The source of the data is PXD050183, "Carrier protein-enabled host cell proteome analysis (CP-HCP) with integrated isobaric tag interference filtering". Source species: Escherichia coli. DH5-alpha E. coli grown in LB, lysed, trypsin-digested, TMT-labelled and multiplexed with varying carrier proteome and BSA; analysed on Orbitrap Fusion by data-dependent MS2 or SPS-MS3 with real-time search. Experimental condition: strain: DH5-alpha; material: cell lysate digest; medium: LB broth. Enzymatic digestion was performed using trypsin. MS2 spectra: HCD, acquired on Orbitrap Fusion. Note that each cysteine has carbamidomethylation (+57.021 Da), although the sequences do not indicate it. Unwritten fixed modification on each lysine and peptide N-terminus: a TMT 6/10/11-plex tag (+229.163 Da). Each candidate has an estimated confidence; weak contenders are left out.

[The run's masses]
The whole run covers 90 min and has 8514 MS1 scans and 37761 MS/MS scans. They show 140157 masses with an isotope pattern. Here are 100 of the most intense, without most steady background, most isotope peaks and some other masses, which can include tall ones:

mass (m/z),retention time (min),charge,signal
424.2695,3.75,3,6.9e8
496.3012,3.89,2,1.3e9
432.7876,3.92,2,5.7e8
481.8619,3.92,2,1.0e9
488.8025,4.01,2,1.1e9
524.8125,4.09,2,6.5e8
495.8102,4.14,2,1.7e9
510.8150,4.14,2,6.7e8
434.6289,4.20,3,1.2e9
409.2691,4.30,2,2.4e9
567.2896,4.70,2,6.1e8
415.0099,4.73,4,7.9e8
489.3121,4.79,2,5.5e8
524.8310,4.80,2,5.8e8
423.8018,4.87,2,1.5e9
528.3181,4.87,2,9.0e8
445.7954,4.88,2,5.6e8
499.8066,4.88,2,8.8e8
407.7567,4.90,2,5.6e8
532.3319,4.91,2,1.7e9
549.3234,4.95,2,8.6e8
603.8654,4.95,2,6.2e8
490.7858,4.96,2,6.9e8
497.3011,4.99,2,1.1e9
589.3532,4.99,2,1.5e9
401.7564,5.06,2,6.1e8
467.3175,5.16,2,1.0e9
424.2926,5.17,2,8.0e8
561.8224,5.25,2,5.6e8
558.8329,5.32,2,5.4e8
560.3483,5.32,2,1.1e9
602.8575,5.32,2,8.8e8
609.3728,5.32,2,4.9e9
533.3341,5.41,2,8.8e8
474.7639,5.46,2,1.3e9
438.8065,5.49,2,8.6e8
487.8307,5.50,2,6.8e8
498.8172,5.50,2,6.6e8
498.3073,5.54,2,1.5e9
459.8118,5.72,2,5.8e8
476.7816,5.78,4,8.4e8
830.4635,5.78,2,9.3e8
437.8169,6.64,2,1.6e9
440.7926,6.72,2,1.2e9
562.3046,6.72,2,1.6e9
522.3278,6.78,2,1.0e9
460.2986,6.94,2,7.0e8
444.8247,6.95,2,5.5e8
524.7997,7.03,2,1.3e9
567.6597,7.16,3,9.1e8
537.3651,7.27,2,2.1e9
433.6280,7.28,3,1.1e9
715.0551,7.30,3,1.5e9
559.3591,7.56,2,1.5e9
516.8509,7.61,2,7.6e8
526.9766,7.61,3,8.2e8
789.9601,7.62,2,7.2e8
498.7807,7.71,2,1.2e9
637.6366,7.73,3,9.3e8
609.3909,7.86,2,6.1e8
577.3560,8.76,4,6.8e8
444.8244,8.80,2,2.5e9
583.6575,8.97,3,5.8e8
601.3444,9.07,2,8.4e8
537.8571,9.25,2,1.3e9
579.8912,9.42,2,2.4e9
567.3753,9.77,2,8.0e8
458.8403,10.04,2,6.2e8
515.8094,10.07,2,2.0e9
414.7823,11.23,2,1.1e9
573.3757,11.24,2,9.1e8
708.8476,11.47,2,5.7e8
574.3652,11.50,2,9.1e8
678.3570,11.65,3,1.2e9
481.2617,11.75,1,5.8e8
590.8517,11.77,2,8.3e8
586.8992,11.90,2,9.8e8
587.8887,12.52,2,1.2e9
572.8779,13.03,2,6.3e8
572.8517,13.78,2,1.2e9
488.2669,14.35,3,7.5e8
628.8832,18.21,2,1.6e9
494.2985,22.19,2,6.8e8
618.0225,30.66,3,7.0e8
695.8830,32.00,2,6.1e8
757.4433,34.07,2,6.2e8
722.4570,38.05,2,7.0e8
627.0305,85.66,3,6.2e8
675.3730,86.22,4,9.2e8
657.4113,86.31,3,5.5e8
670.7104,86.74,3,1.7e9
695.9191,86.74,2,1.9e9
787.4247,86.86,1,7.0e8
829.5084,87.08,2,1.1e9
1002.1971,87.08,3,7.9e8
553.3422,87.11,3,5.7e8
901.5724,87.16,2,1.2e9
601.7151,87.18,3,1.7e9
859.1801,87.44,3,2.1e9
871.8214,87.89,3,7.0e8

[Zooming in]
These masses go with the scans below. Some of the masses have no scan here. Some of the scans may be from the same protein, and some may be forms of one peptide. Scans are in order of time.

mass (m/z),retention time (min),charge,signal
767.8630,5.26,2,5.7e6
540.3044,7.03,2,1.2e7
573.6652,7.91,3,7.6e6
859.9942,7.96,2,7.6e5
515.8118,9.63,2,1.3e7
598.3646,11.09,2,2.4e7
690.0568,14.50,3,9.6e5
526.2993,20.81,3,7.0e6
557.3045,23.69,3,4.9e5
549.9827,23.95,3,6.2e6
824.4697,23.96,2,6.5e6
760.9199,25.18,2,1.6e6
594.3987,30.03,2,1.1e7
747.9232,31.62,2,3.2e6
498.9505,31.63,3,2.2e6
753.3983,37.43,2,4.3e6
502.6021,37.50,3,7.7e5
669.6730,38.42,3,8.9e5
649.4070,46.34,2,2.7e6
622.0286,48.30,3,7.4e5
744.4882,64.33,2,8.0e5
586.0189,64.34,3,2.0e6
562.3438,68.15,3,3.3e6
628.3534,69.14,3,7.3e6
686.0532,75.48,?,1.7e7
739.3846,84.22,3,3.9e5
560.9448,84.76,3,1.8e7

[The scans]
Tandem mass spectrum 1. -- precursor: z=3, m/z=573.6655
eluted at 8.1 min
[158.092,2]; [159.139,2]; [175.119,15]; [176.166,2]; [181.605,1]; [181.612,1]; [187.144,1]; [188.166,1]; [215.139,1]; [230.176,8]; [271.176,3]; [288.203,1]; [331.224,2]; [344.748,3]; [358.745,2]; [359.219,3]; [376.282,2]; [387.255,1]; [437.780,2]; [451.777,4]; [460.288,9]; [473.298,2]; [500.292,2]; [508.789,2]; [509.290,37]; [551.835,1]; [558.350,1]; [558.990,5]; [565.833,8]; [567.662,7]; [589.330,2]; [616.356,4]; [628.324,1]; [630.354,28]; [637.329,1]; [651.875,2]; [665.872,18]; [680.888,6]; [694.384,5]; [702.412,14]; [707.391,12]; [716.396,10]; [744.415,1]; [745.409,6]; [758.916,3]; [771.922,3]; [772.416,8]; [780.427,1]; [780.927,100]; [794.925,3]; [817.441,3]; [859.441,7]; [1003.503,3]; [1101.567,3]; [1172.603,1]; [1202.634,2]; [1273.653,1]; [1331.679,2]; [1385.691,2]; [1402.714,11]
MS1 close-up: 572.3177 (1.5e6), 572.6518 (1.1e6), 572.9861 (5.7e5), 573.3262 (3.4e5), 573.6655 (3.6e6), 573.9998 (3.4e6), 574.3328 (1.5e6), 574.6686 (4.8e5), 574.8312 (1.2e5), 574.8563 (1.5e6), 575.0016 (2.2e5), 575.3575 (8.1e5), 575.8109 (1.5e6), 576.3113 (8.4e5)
Marked peaks: y1 at 175.12, y2 at 288.20, y4 at 460.29, y5 at 589.33, y6 at 702.41, y7 at 817.44, y9 at 1003.50, y10^2+ at 680.89, b1 at 359.22, b2^2+ at 358.75, b3^2+ at 387.26, b4^2+ at 451.78, b5^2+ at 509.29, b6^2+ at 565.83, b7^2+ at 630.35, b8^2+ at 665.87, b9^2+ at 716.40, y1-17 at 158.09, y2-17 at 271.18, b5-18^2+ at 500.29, b9-18^2+ at 707.39, a1 at 331.22, prec-18^3+ at 567.66, internal TI-28 at 187.14, internal TI at 215.14
Proposed peptides:
* EKGEDLEATIR (99%)

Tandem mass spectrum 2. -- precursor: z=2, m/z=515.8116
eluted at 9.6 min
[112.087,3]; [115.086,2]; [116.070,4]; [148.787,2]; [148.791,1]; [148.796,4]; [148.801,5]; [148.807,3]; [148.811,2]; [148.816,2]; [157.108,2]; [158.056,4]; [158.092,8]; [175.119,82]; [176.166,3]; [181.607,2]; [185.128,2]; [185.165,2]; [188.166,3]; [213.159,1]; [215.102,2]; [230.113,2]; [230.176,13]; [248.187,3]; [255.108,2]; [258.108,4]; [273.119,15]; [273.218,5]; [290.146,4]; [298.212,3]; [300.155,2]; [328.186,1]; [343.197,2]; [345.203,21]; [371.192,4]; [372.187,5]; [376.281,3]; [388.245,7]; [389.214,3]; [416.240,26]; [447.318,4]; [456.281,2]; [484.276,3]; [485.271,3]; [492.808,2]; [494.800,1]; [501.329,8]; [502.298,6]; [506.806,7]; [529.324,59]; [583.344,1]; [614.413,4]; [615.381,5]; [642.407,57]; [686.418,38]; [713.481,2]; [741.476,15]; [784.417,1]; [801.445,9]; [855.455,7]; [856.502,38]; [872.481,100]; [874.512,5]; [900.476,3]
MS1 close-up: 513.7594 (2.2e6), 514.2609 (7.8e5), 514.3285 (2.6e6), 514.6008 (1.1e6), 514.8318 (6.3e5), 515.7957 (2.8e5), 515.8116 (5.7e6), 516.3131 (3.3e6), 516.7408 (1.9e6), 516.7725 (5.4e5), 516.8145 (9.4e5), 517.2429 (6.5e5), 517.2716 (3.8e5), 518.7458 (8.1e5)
Marked peaks: y1 at 175.12, y2 at 290.15, y3 at 389.21, y4 at 502.30, y5 at 615.38, y6 at 686.42, b1 at 345.20, b2 at 416.24, b3 at 529.32, b4 at 642.41, b5 at 741.48, b6 at 856.50, y1-18 at 157.11, y1-17 at 158.09, y2-17 at 273.12, y3-17 at 372.19, y4-17 at 485.27, a2 at 388.25, a3 at 501.33, a4 at 614.41, a5 at 713.48, prec-18^2+ at 506.81, internal AI at 185.13, internal LV-28 at 185.17, internal LV at 213.16, internal VD at 215.10, internal AIL at 298.21, internal LVD at 328.19, imm. R-17 at 112.09
Proposed peptides:
* DAILVDR (99%)

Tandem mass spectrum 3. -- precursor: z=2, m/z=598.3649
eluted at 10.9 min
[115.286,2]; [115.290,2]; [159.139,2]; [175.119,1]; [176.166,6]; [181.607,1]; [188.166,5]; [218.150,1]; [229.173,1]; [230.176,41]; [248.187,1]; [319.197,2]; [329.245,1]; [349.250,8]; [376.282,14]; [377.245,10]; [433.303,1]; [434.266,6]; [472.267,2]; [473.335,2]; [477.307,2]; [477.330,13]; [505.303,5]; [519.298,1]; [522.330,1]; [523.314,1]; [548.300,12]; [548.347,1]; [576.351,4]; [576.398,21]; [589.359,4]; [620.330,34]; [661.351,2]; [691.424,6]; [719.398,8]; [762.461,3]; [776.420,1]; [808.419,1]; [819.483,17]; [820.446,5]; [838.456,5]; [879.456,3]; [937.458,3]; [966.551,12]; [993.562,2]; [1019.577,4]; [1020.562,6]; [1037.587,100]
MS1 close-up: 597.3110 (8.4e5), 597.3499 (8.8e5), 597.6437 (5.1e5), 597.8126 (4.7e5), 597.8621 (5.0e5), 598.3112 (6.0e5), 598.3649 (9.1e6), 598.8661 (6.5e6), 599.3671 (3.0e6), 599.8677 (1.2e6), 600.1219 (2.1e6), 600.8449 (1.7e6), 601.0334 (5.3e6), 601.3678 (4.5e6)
Marked peaks: y1 at 376.28, y2 at 477.33, y3 at 576.40, y4 at 691.42, y5 at 762.46, y6 at 819.48, b1 at 377.25, b2 at 434.27, b3 at 505.30, b4 at 620.33, b5 at 719.40, b6 at 820.45, a1 at 349.25, a3 at 477.31, prec-18^2+ at 589.36
Proposed peptides:
* FGADVTK (99%)

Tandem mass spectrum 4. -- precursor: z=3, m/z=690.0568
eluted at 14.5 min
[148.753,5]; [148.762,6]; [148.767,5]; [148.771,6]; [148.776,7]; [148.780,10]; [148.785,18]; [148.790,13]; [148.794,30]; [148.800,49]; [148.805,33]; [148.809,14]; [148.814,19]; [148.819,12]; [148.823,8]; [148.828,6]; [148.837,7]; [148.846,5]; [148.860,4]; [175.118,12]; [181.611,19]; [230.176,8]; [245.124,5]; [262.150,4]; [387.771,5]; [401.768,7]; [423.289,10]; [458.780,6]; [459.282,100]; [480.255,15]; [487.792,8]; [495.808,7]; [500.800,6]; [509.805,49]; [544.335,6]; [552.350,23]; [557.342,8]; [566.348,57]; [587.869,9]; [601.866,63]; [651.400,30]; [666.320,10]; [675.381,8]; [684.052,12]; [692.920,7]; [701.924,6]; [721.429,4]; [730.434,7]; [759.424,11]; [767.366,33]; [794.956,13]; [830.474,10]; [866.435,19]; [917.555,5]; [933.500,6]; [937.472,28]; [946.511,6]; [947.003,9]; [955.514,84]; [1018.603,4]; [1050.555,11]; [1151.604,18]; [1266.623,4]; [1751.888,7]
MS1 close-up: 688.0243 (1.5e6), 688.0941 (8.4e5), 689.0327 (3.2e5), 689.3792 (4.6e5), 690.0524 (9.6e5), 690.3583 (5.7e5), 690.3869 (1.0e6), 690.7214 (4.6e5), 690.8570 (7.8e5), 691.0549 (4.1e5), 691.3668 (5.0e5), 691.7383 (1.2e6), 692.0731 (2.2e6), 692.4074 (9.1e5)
Marked peaks: y1 at 175.12, y2 at 262.15, y4 at 480.26, y6 at 666.32, y7 at 767.37, y8 at 866.44, y9 at 937.47, y10 at 1050.56, y11 at 1151.60, y12 at 1266.62, b3^2+ at 401.77, b4 at 917.56, b4^2+ at 459.28, b5 at 1018.60, b5^2+ at 509.81, b6^2+ at 566.35, b7^2+ at 601.87, b8^2+ at 651.40, b9^2+ at 701.92, b10^2+ at 730.43, b11^2+ at 794.96, b12^2+ at 830.47, y2-17 at 245.12, b5-18^2+ at 500.80, b6-18^2+ at 557.34, b9-18^2+ at 692.92, b10-18^2+ at 721.43, prec-18^3+ at 684.05
Proposed peptides:
* KTNDTLAVTGEAFSR (99%)

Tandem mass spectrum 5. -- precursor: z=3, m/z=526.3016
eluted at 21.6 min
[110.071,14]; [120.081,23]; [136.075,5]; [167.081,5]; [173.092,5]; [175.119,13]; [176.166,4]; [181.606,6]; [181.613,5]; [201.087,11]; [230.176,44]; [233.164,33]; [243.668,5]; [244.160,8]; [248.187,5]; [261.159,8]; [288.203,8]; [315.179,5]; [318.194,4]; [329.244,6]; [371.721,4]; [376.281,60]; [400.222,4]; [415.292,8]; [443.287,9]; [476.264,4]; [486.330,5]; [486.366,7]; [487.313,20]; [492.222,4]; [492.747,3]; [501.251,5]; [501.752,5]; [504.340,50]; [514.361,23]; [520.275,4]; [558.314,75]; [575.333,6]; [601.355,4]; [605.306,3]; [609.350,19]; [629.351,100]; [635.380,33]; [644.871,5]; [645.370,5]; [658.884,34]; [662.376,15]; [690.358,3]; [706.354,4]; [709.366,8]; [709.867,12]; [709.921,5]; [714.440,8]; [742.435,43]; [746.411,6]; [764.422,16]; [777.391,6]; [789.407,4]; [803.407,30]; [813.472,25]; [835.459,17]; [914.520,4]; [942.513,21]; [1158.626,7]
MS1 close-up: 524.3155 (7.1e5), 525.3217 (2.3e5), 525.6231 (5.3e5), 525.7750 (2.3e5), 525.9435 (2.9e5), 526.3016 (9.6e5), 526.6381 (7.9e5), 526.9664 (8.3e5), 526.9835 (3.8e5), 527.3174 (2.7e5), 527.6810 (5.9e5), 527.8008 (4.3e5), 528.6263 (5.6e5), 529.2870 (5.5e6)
Marked peaks: y1 at 376.28, y2 at 504.34, y3 at 635.38, y3^2+ at 318.19, y4 at 764.42, y5 at 835.46, b1 at 329.24, b2 at 443.29, b3 at 558.31, b4 at 629.35, b5 at 742.44, b6 at 813.47, b7 at 942.51, y2-18 at 486.33, y2-17 at 487.31, y2-17^2+ at 244.16, y4-18 at 746.41, a2 at 415.29, a4 at 601.36, a5 at 714.44, a7 at 914.52, internal AE-28 at 173.09, internal AE at 201.09
Proposed peptides:
* VNDAIAEMQK (99%)

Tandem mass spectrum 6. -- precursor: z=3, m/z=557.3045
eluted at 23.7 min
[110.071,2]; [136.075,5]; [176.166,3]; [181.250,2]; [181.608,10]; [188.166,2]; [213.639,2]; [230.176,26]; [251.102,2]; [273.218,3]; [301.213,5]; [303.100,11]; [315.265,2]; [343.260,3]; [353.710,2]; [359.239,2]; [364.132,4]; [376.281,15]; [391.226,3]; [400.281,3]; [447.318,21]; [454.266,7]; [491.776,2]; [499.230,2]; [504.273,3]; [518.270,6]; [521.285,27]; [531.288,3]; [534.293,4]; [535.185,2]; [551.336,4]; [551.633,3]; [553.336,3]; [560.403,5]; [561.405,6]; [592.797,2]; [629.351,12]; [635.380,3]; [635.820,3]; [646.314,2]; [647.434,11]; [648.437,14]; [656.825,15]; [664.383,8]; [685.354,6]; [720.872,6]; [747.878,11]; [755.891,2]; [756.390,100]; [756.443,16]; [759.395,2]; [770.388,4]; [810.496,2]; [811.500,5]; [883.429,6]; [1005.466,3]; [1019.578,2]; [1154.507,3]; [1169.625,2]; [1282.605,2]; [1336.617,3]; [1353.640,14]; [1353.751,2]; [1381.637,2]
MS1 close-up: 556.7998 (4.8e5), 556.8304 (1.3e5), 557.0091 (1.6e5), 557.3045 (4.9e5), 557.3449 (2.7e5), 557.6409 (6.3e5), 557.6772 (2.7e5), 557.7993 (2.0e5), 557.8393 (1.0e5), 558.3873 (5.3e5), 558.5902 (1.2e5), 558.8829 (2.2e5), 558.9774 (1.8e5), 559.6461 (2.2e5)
Marked peaks: y1 at 376.28, y3 at 635.38, y7^2+ at 521.29, y9^2+ at 635.82, y10^2+ at 685.35, b1 at 301.21, b2 at 400.28, b4 at 629.35, a1 at 273.22, prec-17^3+ at 551.63
Proposed peptides:
* AVNDAIAEMQK, carrying a sodium ion in place of a proton (+21.982 Da) at an undetermined site (90%)

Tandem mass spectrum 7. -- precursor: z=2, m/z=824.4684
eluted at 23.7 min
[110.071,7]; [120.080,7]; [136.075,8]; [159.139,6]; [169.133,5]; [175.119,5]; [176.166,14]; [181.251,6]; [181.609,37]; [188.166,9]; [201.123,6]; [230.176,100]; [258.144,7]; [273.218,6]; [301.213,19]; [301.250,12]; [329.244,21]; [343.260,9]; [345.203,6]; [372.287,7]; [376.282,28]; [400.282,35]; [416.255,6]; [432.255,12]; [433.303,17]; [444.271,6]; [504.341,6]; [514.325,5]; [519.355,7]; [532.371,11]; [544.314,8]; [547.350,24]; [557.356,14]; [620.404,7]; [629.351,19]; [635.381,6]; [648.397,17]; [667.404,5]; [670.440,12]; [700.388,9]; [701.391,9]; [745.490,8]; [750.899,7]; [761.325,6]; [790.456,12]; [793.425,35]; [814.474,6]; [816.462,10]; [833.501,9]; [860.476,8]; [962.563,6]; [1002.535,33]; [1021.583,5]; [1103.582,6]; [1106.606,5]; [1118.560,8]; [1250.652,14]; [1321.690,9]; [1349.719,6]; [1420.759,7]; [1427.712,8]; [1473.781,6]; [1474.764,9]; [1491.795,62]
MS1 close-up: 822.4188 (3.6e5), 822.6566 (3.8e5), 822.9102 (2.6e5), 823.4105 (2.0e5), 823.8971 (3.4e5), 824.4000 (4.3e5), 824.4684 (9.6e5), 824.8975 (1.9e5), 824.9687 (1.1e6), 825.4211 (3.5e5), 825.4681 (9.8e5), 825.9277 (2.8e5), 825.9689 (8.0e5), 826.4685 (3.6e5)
Compared with scan 6, this peptide measures about 21.97 Da lighter. The peaks in common include that scan's b1, b2, b4, y1 and y3.
Marked peaks: y1 at 376.28, y2 at 504.34, y3 at 635.38, b1 at 301.21, b2 at 400.28, b3 at 514.33, b4 at 629.35, b5 at 700.39, a1 at 273.22, a2 at 372.29
Proposed peptides:
* AVNDAIAEMQK (99%)

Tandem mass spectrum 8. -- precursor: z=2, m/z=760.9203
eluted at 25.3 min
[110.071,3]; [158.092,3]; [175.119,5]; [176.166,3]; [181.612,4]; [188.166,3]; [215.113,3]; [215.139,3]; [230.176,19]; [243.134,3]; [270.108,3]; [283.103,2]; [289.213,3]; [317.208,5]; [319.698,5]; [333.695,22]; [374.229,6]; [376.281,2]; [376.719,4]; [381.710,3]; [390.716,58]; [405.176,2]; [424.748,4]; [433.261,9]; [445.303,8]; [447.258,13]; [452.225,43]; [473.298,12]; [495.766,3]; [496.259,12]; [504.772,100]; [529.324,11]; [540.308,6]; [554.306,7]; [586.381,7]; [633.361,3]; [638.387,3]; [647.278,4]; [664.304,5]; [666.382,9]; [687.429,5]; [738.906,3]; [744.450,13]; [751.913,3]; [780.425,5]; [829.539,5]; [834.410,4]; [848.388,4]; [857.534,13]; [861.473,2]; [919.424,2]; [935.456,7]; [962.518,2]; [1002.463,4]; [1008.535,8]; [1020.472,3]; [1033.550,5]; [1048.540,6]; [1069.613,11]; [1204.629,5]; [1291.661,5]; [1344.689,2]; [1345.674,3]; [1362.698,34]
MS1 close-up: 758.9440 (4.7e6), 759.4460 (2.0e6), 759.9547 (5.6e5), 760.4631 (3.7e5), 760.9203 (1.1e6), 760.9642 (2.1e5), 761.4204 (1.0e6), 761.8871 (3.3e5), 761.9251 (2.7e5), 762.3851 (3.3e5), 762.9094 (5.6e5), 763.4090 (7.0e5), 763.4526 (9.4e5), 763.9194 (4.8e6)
Marked peaks: y1 at 175.12, y4 at 452.23, y6 at 664.30, y8 at 834.41, y9 at 935.46, y10 at 1048.54, y12 at 1204.63, b1 at 317.21, b2 at 374.23, b3 at 473.30, b4 at 586.38, b5 at 687.43, b6 at 744.45, b7 at 857.53, b9 at 1069.61, y1-17 at 158.09, y2-17 at 215.11, y6-17 at 647.28, a3 at 445.30, a7 at 829.54, prec-18^2+ at 751.91, internal PDG at 270.11
Proposed peptides:
* SGVLTGLPDGYGR (99%)

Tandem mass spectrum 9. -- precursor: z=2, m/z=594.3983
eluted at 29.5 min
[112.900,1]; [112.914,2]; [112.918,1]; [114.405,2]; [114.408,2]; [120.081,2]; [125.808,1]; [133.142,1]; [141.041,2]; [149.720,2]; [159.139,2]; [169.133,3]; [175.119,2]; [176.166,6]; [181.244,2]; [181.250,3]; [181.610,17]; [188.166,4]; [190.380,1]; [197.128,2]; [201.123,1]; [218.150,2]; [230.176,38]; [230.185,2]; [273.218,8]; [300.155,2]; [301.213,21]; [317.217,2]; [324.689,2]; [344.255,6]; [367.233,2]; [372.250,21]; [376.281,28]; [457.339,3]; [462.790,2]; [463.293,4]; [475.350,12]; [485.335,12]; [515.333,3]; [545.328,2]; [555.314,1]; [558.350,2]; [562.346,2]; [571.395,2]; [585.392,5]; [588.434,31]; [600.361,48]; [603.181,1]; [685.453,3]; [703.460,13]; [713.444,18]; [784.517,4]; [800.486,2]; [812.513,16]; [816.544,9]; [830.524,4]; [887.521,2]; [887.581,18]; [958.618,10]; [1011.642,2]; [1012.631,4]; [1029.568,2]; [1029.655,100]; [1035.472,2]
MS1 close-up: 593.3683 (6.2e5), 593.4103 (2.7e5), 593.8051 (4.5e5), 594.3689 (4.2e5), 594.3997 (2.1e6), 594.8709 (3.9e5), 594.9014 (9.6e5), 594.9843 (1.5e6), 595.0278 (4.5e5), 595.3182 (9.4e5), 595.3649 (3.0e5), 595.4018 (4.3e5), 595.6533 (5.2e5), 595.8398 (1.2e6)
Marked peaks: y1 at 376.28, y2 at 475.35, y3 at 588.43, y4 at 703.46, y5 at 816.54, y6 at 887.58, b1 at 301.21, b2 at 372.25, b3 at 485.34, b4 at 600.36, b5 at 713.44, b6 at 812.51, y3-17 at 571.40, y4-18 at 685.45, a1 at 273.22, a2 at 344.26, a3 at 457.34, a6 at 784.52, prec-18^2+ at 585.39
Proposed peptides:
* AALDLVK (99%)

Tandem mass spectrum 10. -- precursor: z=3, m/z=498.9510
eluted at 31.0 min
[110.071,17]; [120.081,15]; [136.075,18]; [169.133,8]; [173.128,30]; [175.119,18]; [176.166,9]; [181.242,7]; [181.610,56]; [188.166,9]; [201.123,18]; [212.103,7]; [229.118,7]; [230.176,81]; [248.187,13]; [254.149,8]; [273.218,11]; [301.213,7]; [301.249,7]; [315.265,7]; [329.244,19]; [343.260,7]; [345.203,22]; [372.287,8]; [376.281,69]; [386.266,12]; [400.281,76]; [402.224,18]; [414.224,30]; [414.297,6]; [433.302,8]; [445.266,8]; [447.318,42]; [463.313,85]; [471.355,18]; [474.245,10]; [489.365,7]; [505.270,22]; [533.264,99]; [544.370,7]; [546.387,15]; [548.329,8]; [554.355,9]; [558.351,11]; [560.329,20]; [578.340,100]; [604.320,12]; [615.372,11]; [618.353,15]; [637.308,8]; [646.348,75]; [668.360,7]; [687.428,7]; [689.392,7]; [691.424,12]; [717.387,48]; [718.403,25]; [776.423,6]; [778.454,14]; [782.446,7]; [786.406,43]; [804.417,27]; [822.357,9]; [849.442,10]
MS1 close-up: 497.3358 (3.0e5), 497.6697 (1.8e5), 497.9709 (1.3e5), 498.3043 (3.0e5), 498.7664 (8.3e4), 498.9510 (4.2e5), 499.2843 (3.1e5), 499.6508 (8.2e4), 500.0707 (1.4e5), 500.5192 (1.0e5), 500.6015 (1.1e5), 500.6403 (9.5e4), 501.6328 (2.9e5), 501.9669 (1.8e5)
Marked peaks: y1 at 376.28, y2 at 463.31, y3 at 578.34, y4 at 691.42, y5 at 778.45, b1 at 345.20, b2 at 402.22, b3 at 533.26, b4 at 646.35, b5 at 717.39, b6 at 804.42, y3-18 at 560.33, b6-18 at 786.41, a3 at 505.27, a4 at 618.35, a5 at 689.39, a6 at 776.42
Proposed peptides:
* DGMLASLDSK (99%)

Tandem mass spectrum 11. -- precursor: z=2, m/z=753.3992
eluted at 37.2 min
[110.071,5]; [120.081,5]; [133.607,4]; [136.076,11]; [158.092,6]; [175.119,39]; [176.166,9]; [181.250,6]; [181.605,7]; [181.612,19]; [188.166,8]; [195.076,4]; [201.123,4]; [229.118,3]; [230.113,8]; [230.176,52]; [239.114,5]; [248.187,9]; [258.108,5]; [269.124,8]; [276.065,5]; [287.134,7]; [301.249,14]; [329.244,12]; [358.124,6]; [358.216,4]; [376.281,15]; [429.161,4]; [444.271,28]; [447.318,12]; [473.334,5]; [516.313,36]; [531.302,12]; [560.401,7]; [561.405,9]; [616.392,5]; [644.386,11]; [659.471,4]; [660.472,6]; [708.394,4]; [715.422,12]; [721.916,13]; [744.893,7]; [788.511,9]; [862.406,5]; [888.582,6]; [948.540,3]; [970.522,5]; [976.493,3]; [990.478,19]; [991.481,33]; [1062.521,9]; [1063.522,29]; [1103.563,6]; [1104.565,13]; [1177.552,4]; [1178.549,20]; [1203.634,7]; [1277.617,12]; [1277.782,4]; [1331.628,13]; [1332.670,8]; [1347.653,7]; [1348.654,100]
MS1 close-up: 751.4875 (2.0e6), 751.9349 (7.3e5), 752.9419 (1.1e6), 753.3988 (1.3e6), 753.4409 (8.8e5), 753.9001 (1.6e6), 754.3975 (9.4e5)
Marked peaks: y1 at 175.12, y4 at 516.31, y7 at 862.41, y9 at 1062.52, y10 at 1177.55, b1 at 329.24, b2 at 444.27, b3 at 531.30, b4 at 644.39, b5 at 715.42, b7 at 990.48, b8 at 1103.56, y1-17 at 158.09, y2-17 at 287.13, a1 at 301.25, a4 at 616.39, prec-17^2+ at 744.89
Proposed peptides:
* VDSIACDLVER (99%)

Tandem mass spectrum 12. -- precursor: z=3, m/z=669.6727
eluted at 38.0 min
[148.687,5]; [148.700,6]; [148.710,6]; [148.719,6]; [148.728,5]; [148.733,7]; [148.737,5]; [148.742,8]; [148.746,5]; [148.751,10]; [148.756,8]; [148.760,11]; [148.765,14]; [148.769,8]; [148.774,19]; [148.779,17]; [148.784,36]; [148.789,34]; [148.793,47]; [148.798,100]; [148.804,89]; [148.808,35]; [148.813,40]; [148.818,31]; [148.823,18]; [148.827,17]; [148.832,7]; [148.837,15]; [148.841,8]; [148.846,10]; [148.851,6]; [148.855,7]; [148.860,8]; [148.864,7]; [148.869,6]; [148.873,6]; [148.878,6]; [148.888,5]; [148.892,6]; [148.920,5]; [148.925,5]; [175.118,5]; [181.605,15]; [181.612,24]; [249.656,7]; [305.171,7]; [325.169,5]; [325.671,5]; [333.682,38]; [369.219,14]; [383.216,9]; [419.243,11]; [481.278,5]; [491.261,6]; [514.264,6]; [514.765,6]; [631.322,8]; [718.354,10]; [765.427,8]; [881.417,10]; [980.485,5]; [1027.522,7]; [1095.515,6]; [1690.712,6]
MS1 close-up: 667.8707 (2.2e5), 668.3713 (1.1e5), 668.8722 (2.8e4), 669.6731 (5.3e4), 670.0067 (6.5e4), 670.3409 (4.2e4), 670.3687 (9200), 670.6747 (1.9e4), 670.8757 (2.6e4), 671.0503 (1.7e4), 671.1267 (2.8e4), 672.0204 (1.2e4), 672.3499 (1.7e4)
Marked peaks: y1 at 175.12, y3 at 419.24, y5 at 631.32, y6 at 718.35, y7 at 881.42, y8 at 980.49, y9 at 1095.52, b2 at 481.28, b3^2+ at 305.17, b4^2+ at 333.68, b5 at 765.43, b5^2+ at 383.22, b7 at 1027.52, b7^2+ at 514.26, b4-17^2+ at 325.17, b7^2+ isotope at 514.77
Proposed peptides:
* HNQGVFDVYSPDMLR (99%)

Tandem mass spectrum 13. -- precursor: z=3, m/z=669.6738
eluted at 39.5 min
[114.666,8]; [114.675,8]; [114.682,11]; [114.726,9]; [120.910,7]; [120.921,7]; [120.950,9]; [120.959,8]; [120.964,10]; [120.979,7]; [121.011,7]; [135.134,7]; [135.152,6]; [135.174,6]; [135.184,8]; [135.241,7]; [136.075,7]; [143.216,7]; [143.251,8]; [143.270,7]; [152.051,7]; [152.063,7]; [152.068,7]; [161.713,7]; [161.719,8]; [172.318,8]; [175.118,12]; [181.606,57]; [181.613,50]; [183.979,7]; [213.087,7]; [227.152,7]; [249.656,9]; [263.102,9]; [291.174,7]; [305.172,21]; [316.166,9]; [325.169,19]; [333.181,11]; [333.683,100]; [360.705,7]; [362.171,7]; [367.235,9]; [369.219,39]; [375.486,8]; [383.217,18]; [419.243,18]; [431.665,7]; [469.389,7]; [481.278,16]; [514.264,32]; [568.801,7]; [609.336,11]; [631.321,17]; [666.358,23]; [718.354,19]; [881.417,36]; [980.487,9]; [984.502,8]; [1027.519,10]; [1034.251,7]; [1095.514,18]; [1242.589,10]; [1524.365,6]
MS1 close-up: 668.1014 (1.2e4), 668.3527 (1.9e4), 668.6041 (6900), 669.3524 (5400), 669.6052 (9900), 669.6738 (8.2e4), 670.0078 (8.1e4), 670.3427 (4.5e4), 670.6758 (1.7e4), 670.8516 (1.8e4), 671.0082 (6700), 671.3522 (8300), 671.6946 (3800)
The same precursor as scan 12, but 2 min later. The peaks in common include scan 12's b7^2+, y1, y3, y5, y6, y7, y8 and y9.
Marked peaks: y1 at 175.12, y3 at 419.24, y5 at 631.32, y5^2+ at 316.17, y6 at 718.35, y7 at 881.42, y8 at 980.49, y9 at 1095.51, y10 at 1242.59, b1 at 367.24, b2 at 481.28, b3 at 609.34, b3^2+ at 305.17, b4 at 666.36, b4^2+ at 333.68, b5^2+ at 383.22, b7 at 1027.52, b7^2+ at 514.26, b4-17^2+ at 325.17, internal PD at 213.09, internal FD at 263.10, internal VFD at 362.17, imm. Y at 136.08
Proposed peptides:
* HNQGVFDVYSPDMLR (99%)

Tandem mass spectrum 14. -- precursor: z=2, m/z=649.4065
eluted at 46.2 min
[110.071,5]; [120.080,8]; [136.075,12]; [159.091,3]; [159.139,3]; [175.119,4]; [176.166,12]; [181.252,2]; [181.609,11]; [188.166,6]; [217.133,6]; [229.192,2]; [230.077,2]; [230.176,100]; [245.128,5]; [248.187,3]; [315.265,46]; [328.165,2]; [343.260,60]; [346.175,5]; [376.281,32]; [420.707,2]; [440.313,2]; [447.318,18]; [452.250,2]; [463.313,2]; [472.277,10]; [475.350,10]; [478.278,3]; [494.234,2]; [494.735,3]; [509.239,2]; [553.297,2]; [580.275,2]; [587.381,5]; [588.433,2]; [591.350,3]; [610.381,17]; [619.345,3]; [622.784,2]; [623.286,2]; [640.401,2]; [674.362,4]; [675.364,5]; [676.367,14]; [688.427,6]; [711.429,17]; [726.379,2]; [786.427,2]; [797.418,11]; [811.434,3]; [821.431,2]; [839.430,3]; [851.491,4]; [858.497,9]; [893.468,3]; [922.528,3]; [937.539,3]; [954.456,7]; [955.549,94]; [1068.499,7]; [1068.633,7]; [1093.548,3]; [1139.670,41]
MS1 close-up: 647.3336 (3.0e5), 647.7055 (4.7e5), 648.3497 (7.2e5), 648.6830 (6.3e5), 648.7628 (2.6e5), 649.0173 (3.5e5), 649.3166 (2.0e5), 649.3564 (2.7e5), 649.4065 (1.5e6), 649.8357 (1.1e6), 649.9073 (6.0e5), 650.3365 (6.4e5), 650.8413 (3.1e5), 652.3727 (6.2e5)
Marked peaks: y1 at 376.28, y2 at 447.32, y3 at 610.38, y4 at 711.43, y5 at 858.50, y6 at 955.55, y6^2+ at 478.28, b1 at 343.26, b2 at 440.31, b3 at 587.38, b4 at 688.43, b5 at 851.49, b6 at 922.53, y6-18 at 937.54, a1 at 315.27, prec-18^2+ at 640.40, internal PF-28 at 217.13, internal PF at 245.13, imm. F at 120.08, imm. Y at 136.08
Proposed peptides:
* LPFTYAK (99%)

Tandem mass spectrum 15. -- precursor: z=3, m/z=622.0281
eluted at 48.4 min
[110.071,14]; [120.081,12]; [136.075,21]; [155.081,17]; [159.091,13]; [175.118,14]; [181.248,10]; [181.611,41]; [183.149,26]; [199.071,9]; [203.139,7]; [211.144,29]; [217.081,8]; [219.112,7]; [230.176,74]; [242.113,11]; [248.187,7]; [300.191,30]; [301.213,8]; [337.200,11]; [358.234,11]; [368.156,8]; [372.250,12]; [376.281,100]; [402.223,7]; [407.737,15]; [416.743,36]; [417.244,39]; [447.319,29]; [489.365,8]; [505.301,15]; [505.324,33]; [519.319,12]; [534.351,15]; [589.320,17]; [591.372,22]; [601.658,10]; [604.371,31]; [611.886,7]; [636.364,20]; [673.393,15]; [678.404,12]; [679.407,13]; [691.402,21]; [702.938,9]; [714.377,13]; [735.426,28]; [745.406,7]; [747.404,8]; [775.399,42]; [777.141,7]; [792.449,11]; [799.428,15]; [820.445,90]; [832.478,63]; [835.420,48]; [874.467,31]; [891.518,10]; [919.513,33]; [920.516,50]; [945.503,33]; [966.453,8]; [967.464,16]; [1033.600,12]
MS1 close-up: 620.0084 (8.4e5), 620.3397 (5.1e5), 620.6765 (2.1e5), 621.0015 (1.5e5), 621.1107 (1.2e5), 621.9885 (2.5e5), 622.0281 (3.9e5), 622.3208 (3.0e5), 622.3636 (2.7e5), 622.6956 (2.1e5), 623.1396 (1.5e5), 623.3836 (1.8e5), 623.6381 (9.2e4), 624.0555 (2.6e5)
Marked peaks: y1 at 376.28, y2 at 447.32, y3 at 534.35, y4 at 591.37, y5 at 678.40, y6 at 735.43, y7 at 832.48, y7^2+ at 416.74, b2 at 358.23, b3 at 505.30, b4 at 604.37, b5 at 691.40, b6 at 820.45, b7 at 919.51, y7-18^2+ at 407.74, y13-17^2+ at 745.41, b5-18 at 673.39, a6 at 792.45, a7 at 891.52, internal PGS at 242.11, imm. F at 120.08
Proposed peptides:
* GAFVSEVLPGSGSAK (99%)

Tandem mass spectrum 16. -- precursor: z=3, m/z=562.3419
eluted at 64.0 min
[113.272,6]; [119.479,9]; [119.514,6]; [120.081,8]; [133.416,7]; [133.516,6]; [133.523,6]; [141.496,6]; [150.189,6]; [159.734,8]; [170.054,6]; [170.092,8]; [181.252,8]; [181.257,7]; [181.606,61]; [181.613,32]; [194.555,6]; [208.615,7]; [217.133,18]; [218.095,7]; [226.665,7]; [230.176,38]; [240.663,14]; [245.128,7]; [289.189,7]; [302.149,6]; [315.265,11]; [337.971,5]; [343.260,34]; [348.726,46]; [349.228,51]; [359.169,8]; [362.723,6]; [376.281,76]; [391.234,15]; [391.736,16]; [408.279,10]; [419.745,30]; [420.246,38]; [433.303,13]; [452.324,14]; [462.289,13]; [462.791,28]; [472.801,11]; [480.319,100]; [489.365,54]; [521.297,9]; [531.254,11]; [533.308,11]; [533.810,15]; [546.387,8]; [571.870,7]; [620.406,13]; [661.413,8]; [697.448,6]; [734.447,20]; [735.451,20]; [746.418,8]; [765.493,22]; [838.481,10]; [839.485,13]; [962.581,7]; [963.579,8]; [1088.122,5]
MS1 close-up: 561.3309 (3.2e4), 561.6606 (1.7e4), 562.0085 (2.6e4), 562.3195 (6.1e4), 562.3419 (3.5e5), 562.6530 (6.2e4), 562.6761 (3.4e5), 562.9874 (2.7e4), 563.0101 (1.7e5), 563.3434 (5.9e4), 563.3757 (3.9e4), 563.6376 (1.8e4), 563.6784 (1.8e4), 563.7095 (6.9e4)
Marked peaks: y1 at 376.28, y2 at 489.37, y3 at 620.41, y4 at 734.45, b1 at 343.26, b2 at 480.32, b2^2+ at 240.66, b3^2+ at 289.19, b4^2+ at 362.72, b5^2+ at 391.23, b6 at 838.48, b6^2+ at 419.75, b8^2+ at 533.31, a1 at 315.27, a2 at 452.32, imm. F at 120.08, b5^2+ isotope at 391.74
Proposed peptides:
* LHPFGGINMIK (99%)

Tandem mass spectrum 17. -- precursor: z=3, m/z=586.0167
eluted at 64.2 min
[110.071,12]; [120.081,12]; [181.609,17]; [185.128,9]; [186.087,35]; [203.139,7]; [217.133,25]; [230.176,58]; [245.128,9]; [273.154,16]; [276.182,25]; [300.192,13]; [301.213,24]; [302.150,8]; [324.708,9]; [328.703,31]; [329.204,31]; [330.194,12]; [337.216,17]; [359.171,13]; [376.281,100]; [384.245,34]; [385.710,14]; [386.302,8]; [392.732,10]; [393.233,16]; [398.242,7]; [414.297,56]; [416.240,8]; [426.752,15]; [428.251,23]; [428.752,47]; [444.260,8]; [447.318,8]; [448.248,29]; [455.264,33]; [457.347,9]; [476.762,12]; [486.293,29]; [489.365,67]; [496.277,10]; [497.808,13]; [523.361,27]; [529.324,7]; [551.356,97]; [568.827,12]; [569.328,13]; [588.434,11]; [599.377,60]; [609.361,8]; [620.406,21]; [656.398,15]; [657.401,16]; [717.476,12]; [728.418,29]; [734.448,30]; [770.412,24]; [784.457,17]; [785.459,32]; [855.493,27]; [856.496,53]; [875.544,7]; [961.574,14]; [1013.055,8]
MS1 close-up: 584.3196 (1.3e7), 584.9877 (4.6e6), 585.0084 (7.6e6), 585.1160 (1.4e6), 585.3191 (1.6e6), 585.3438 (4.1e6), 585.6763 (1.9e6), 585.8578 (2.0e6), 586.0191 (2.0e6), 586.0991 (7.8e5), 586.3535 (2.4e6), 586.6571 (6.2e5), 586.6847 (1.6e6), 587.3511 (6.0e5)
Compared with scan 16, this peptide measures about 71.02 Da heavier. The peaks in common include scan 16's y1, y2, y3 and y4. Moved by the same mass, divided by the ion's charge: scan 16's b2 to 551.36 (b3 here), b2^2+ to 276.18 (b3^2+ here), b3^2+ to 324.71 (b4^2+ here), b4^2+ to 398.24 (b5^2+ here), b5^2+ to 426.75 (b6^2+ here).
Marked peaks: y1 at 376.28, y2 at 489.37, y3 at 620.41, y4 at 734.45, y7 at 961.57, y11^2+ at 728.42, b1 at 301.21, b2 at 414.30, b3 at 551.36, b3^2+ at 276.18, b4^2+ at 324.71, b5^2+ at 398.24, b6^2+ at 426.75, b7^2+ at 455.26, b9^2+ at 568.83, a2 at 386.30, a3 at 523.36, internal PF-28 at 217.13, internal PF at 245.13, internal PFG at 302.15, imm. H at 110.07, imm. F at 120.08, b9^2+ isotope at 569.33
Proposed peptides:
* ALHPFGGINMIK (99%)

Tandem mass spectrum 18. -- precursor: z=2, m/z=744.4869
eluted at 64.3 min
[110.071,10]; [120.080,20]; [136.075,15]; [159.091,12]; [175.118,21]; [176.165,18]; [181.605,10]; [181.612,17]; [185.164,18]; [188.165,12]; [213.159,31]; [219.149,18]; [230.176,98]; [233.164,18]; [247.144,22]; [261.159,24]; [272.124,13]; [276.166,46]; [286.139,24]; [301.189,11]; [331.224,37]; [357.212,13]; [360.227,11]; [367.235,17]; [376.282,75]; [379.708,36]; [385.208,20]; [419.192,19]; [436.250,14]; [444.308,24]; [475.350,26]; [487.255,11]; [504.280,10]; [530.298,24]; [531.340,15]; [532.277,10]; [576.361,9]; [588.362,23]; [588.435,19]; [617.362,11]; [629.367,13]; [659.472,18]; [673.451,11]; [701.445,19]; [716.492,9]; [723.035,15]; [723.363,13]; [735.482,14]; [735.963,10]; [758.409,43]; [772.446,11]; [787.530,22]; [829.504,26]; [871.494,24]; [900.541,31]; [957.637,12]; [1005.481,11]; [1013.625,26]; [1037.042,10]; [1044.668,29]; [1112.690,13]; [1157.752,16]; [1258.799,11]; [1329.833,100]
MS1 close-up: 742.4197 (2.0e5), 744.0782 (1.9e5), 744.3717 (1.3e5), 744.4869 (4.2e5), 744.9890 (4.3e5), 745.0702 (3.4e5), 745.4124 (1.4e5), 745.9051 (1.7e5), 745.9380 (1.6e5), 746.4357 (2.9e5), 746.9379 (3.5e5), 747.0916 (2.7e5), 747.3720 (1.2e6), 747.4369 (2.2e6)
Marked peaks: y1 at 376.28, y2 at 475.35, y3 at 588.44, y4 at 659.47, y5 at 787.53, y7 at 957.64, y8 at 1044.67, y9 at 1157.75, b1 at 331.22, b2 at 444.31, b3 at 531.34, b4 at 588.36, b5 at 701.45, b6 at 829.50, b7 at 900.54, b8 at 1013.63, b9 at 1112.69, a5 at 673.45, prec-18^2+ at 735.48
Proposed peptides:
* TISGIQALVK (99%)

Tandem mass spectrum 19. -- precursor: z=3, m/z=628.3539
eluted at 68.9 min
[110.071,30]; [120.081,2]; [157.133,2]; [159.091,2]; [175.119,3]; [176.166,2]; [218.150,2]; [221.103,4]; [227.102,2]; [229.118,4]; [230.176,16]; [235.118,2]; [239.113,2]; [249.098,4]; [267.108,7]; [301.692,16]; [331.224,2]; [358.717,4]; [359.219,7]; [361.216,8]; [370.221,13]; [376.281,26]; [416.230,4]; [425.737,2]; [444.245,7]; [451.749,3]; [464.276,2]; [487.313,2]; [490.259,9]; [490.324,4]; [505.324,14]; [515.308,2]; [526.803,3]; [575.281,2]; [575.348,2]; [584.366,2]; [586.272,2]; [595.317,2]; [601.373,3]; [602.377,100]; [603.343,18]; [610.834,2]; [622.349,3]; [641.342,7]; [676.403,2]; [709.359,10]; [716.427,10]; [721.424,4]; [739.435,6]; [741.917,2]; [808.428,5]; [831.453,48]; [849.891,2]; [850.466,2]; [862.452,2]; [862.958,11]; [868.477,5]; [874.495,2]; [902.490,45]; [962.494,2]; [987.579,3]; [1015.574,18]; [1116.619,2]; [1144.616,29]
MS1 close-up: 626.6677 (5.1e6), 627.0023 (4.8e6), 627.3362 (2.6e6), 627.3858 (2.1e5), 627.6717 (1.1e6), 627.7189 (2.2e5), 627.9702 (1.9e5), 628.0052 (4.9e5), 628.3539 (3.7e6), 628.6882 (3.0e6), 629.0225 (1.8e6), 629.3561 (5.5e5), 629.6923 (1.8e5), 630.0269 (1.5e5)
Marked peaks: y1 at 376.28, y2 at 505.32, y3 at 602.38, y3^2+ at 301.69, y4 at 739.44, y4^2+ at 370.22, y5 at 868.48, y7^2+ at 526.80, b1 at 359.22, b2 at 490.26, b3 at 603.34, b4 at 716.43, b5 at 831.45, b6 at 902.49, b7 at 1015.57, b8 at 1144.62, b9^2+ at 641.34, y2-18 at 487.31, y3-18 at 584.37, y4-18 at 721.42, y4-18^2+ at 361.22, y5-18 at 850.47, y5-18^2+ at 425.74, a1 at 331.22, a3 at 575.35, a6 at 874.50, a7 at 987.58, a8 at 1116.62, prec-18^3+ at 622.35, internal PE at 227.10, internal LD at 229.12, internal HP at 235.12, internal EH-28 at 239.11, internal EH-18 at 249.10, internal EH at 267.11, imm. H at 110.07
Proposed peptides:
* EMLLDAIEHPEK (99%)

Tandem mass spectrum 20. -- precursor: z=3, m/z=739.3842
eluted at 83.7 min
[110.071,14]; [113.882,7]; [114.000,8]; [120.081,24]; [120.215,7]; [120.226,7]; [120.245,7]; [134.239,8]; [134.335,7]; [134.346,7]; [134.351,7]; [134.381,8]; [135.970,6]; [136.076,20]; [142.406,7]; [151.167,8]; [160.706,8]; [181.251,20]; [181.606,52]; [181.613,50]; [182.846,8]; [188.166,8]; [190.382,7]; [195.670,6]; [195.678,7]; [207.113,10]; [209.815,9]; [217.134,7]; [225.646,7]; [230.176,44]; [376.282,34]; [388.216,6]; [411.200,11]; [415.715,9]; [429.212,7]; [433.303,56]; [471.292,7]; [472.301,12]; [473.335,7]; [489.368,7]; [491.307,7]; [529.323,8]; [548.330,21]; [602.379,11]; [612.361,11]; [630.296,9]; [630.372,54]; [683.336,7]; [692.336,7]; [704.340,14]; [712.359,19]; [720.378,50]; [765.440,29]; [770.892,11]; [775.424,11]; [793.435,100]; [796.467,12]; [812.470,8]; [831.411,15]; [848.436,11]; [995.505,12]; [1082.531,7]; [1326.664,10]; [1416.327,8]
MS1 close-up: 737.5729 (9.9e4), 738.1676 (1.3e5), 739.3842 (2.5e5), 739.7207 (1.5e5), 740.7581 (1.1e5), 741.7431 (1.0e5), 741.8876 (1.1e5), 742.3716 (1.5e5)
Marked peaks: y1 at 376.28, y2 at 433.30, y3 at 548.33, y5 at 720.38, y6 at 848.44, y7 at 995.51, y8 at 1082.53, y10 at 1326.66, y11^2+ at 712.36, b2 at 472.30, b3 at 529.32, b4 at 630.37, b5 at 793.44, y6-17 at 831.41, y6-18^2+ at 415.72, b4-18 at 612.36, b5-18 at 775.42, a4 at 602.38, a5 at 765.44, imm. F at 120.08, imm. Y at 136.08
Proposed peptides:
* LEGTYPPFSFQGDDGK (99%)

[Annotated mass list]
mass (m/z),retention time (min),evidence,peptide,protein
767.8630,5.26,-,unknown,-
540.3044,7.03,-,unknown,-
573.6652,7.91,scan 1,EKGEDLEATIR,tdcE
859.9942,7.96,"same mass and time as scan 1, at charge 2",EKGEDLEATIR,tdcE
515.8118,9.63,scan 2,DAILVDR,tcyJ
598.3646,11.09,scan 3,FGADVTK,tcyJ
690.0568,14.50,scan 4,KTNDTLAVTGEAFSR,tcyJ
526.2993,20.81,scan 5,VNDAIAEMQK,tcyJ
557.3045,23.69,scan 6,"AVNDAIAEMQK, carrying a sodium ion in place of a proton (+21.982 Da) at an undetermined site",tcyJ
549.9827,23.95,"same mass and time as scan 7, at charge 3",AVNDAIAEMQK,tcyJ
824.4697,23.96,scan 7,AVNDAIAEMQK,tcyJ
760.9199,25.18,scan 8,SGVLTGLPDGYGR,tdcE
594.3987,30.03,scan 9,AALDLVK,tcyJ
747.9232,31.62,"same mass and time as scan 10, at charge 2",DGMLASLDSK,tcyJ
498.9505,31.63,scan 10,DGMLASLDSK,tcyJ
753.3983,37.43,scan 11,VDSIACDLVER,tdcE
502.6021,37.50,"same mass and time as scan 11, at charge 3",VDSIACDLVER,tdcE
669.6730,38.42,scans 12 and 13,HNQGVFDVYSPDMLR,tdcE
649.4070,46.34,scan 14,LPFTYAK,tdcE
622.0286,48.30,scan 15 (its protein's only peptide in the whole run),GAFVSEVLPGSGSAK,degQ (rests on one peptide)
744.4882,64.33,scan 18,TISGIQALVK,tcyJ
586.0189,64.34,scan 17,ALHPFGGINMIK,tdcE
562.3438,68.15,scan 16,LHPFGGINMIK,tdcE
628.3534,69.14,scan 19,EMLLDAIEHPEK,tdcE
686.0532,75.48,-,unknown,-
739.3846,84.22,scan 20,LEGTYPPFSFQGDDGK,tcyJ
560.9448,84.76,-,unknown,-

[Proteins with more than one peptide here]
- Scans 1, 8, 11, 12, 13, 14, 16, 17 and 19: 8 peptides of PFL-like enzyme TdcE (tdcE, P42632). These scans cover residues 113-124, 149-163, 167-179, 213-223, 578-588, 659-665 and 718-729 of its 764 residues.
- Scans 2, 3, 4, 5, 6, 7, 9, 10, 18 and 20: 9 peptides of L-cystine-binding protein TcyJ (tcyJ, P0AEM9). These scans cover residues 47-62, 90-99, 125-134, 192-198, 200-221, 238-248 and 260-266 of its 266 residues.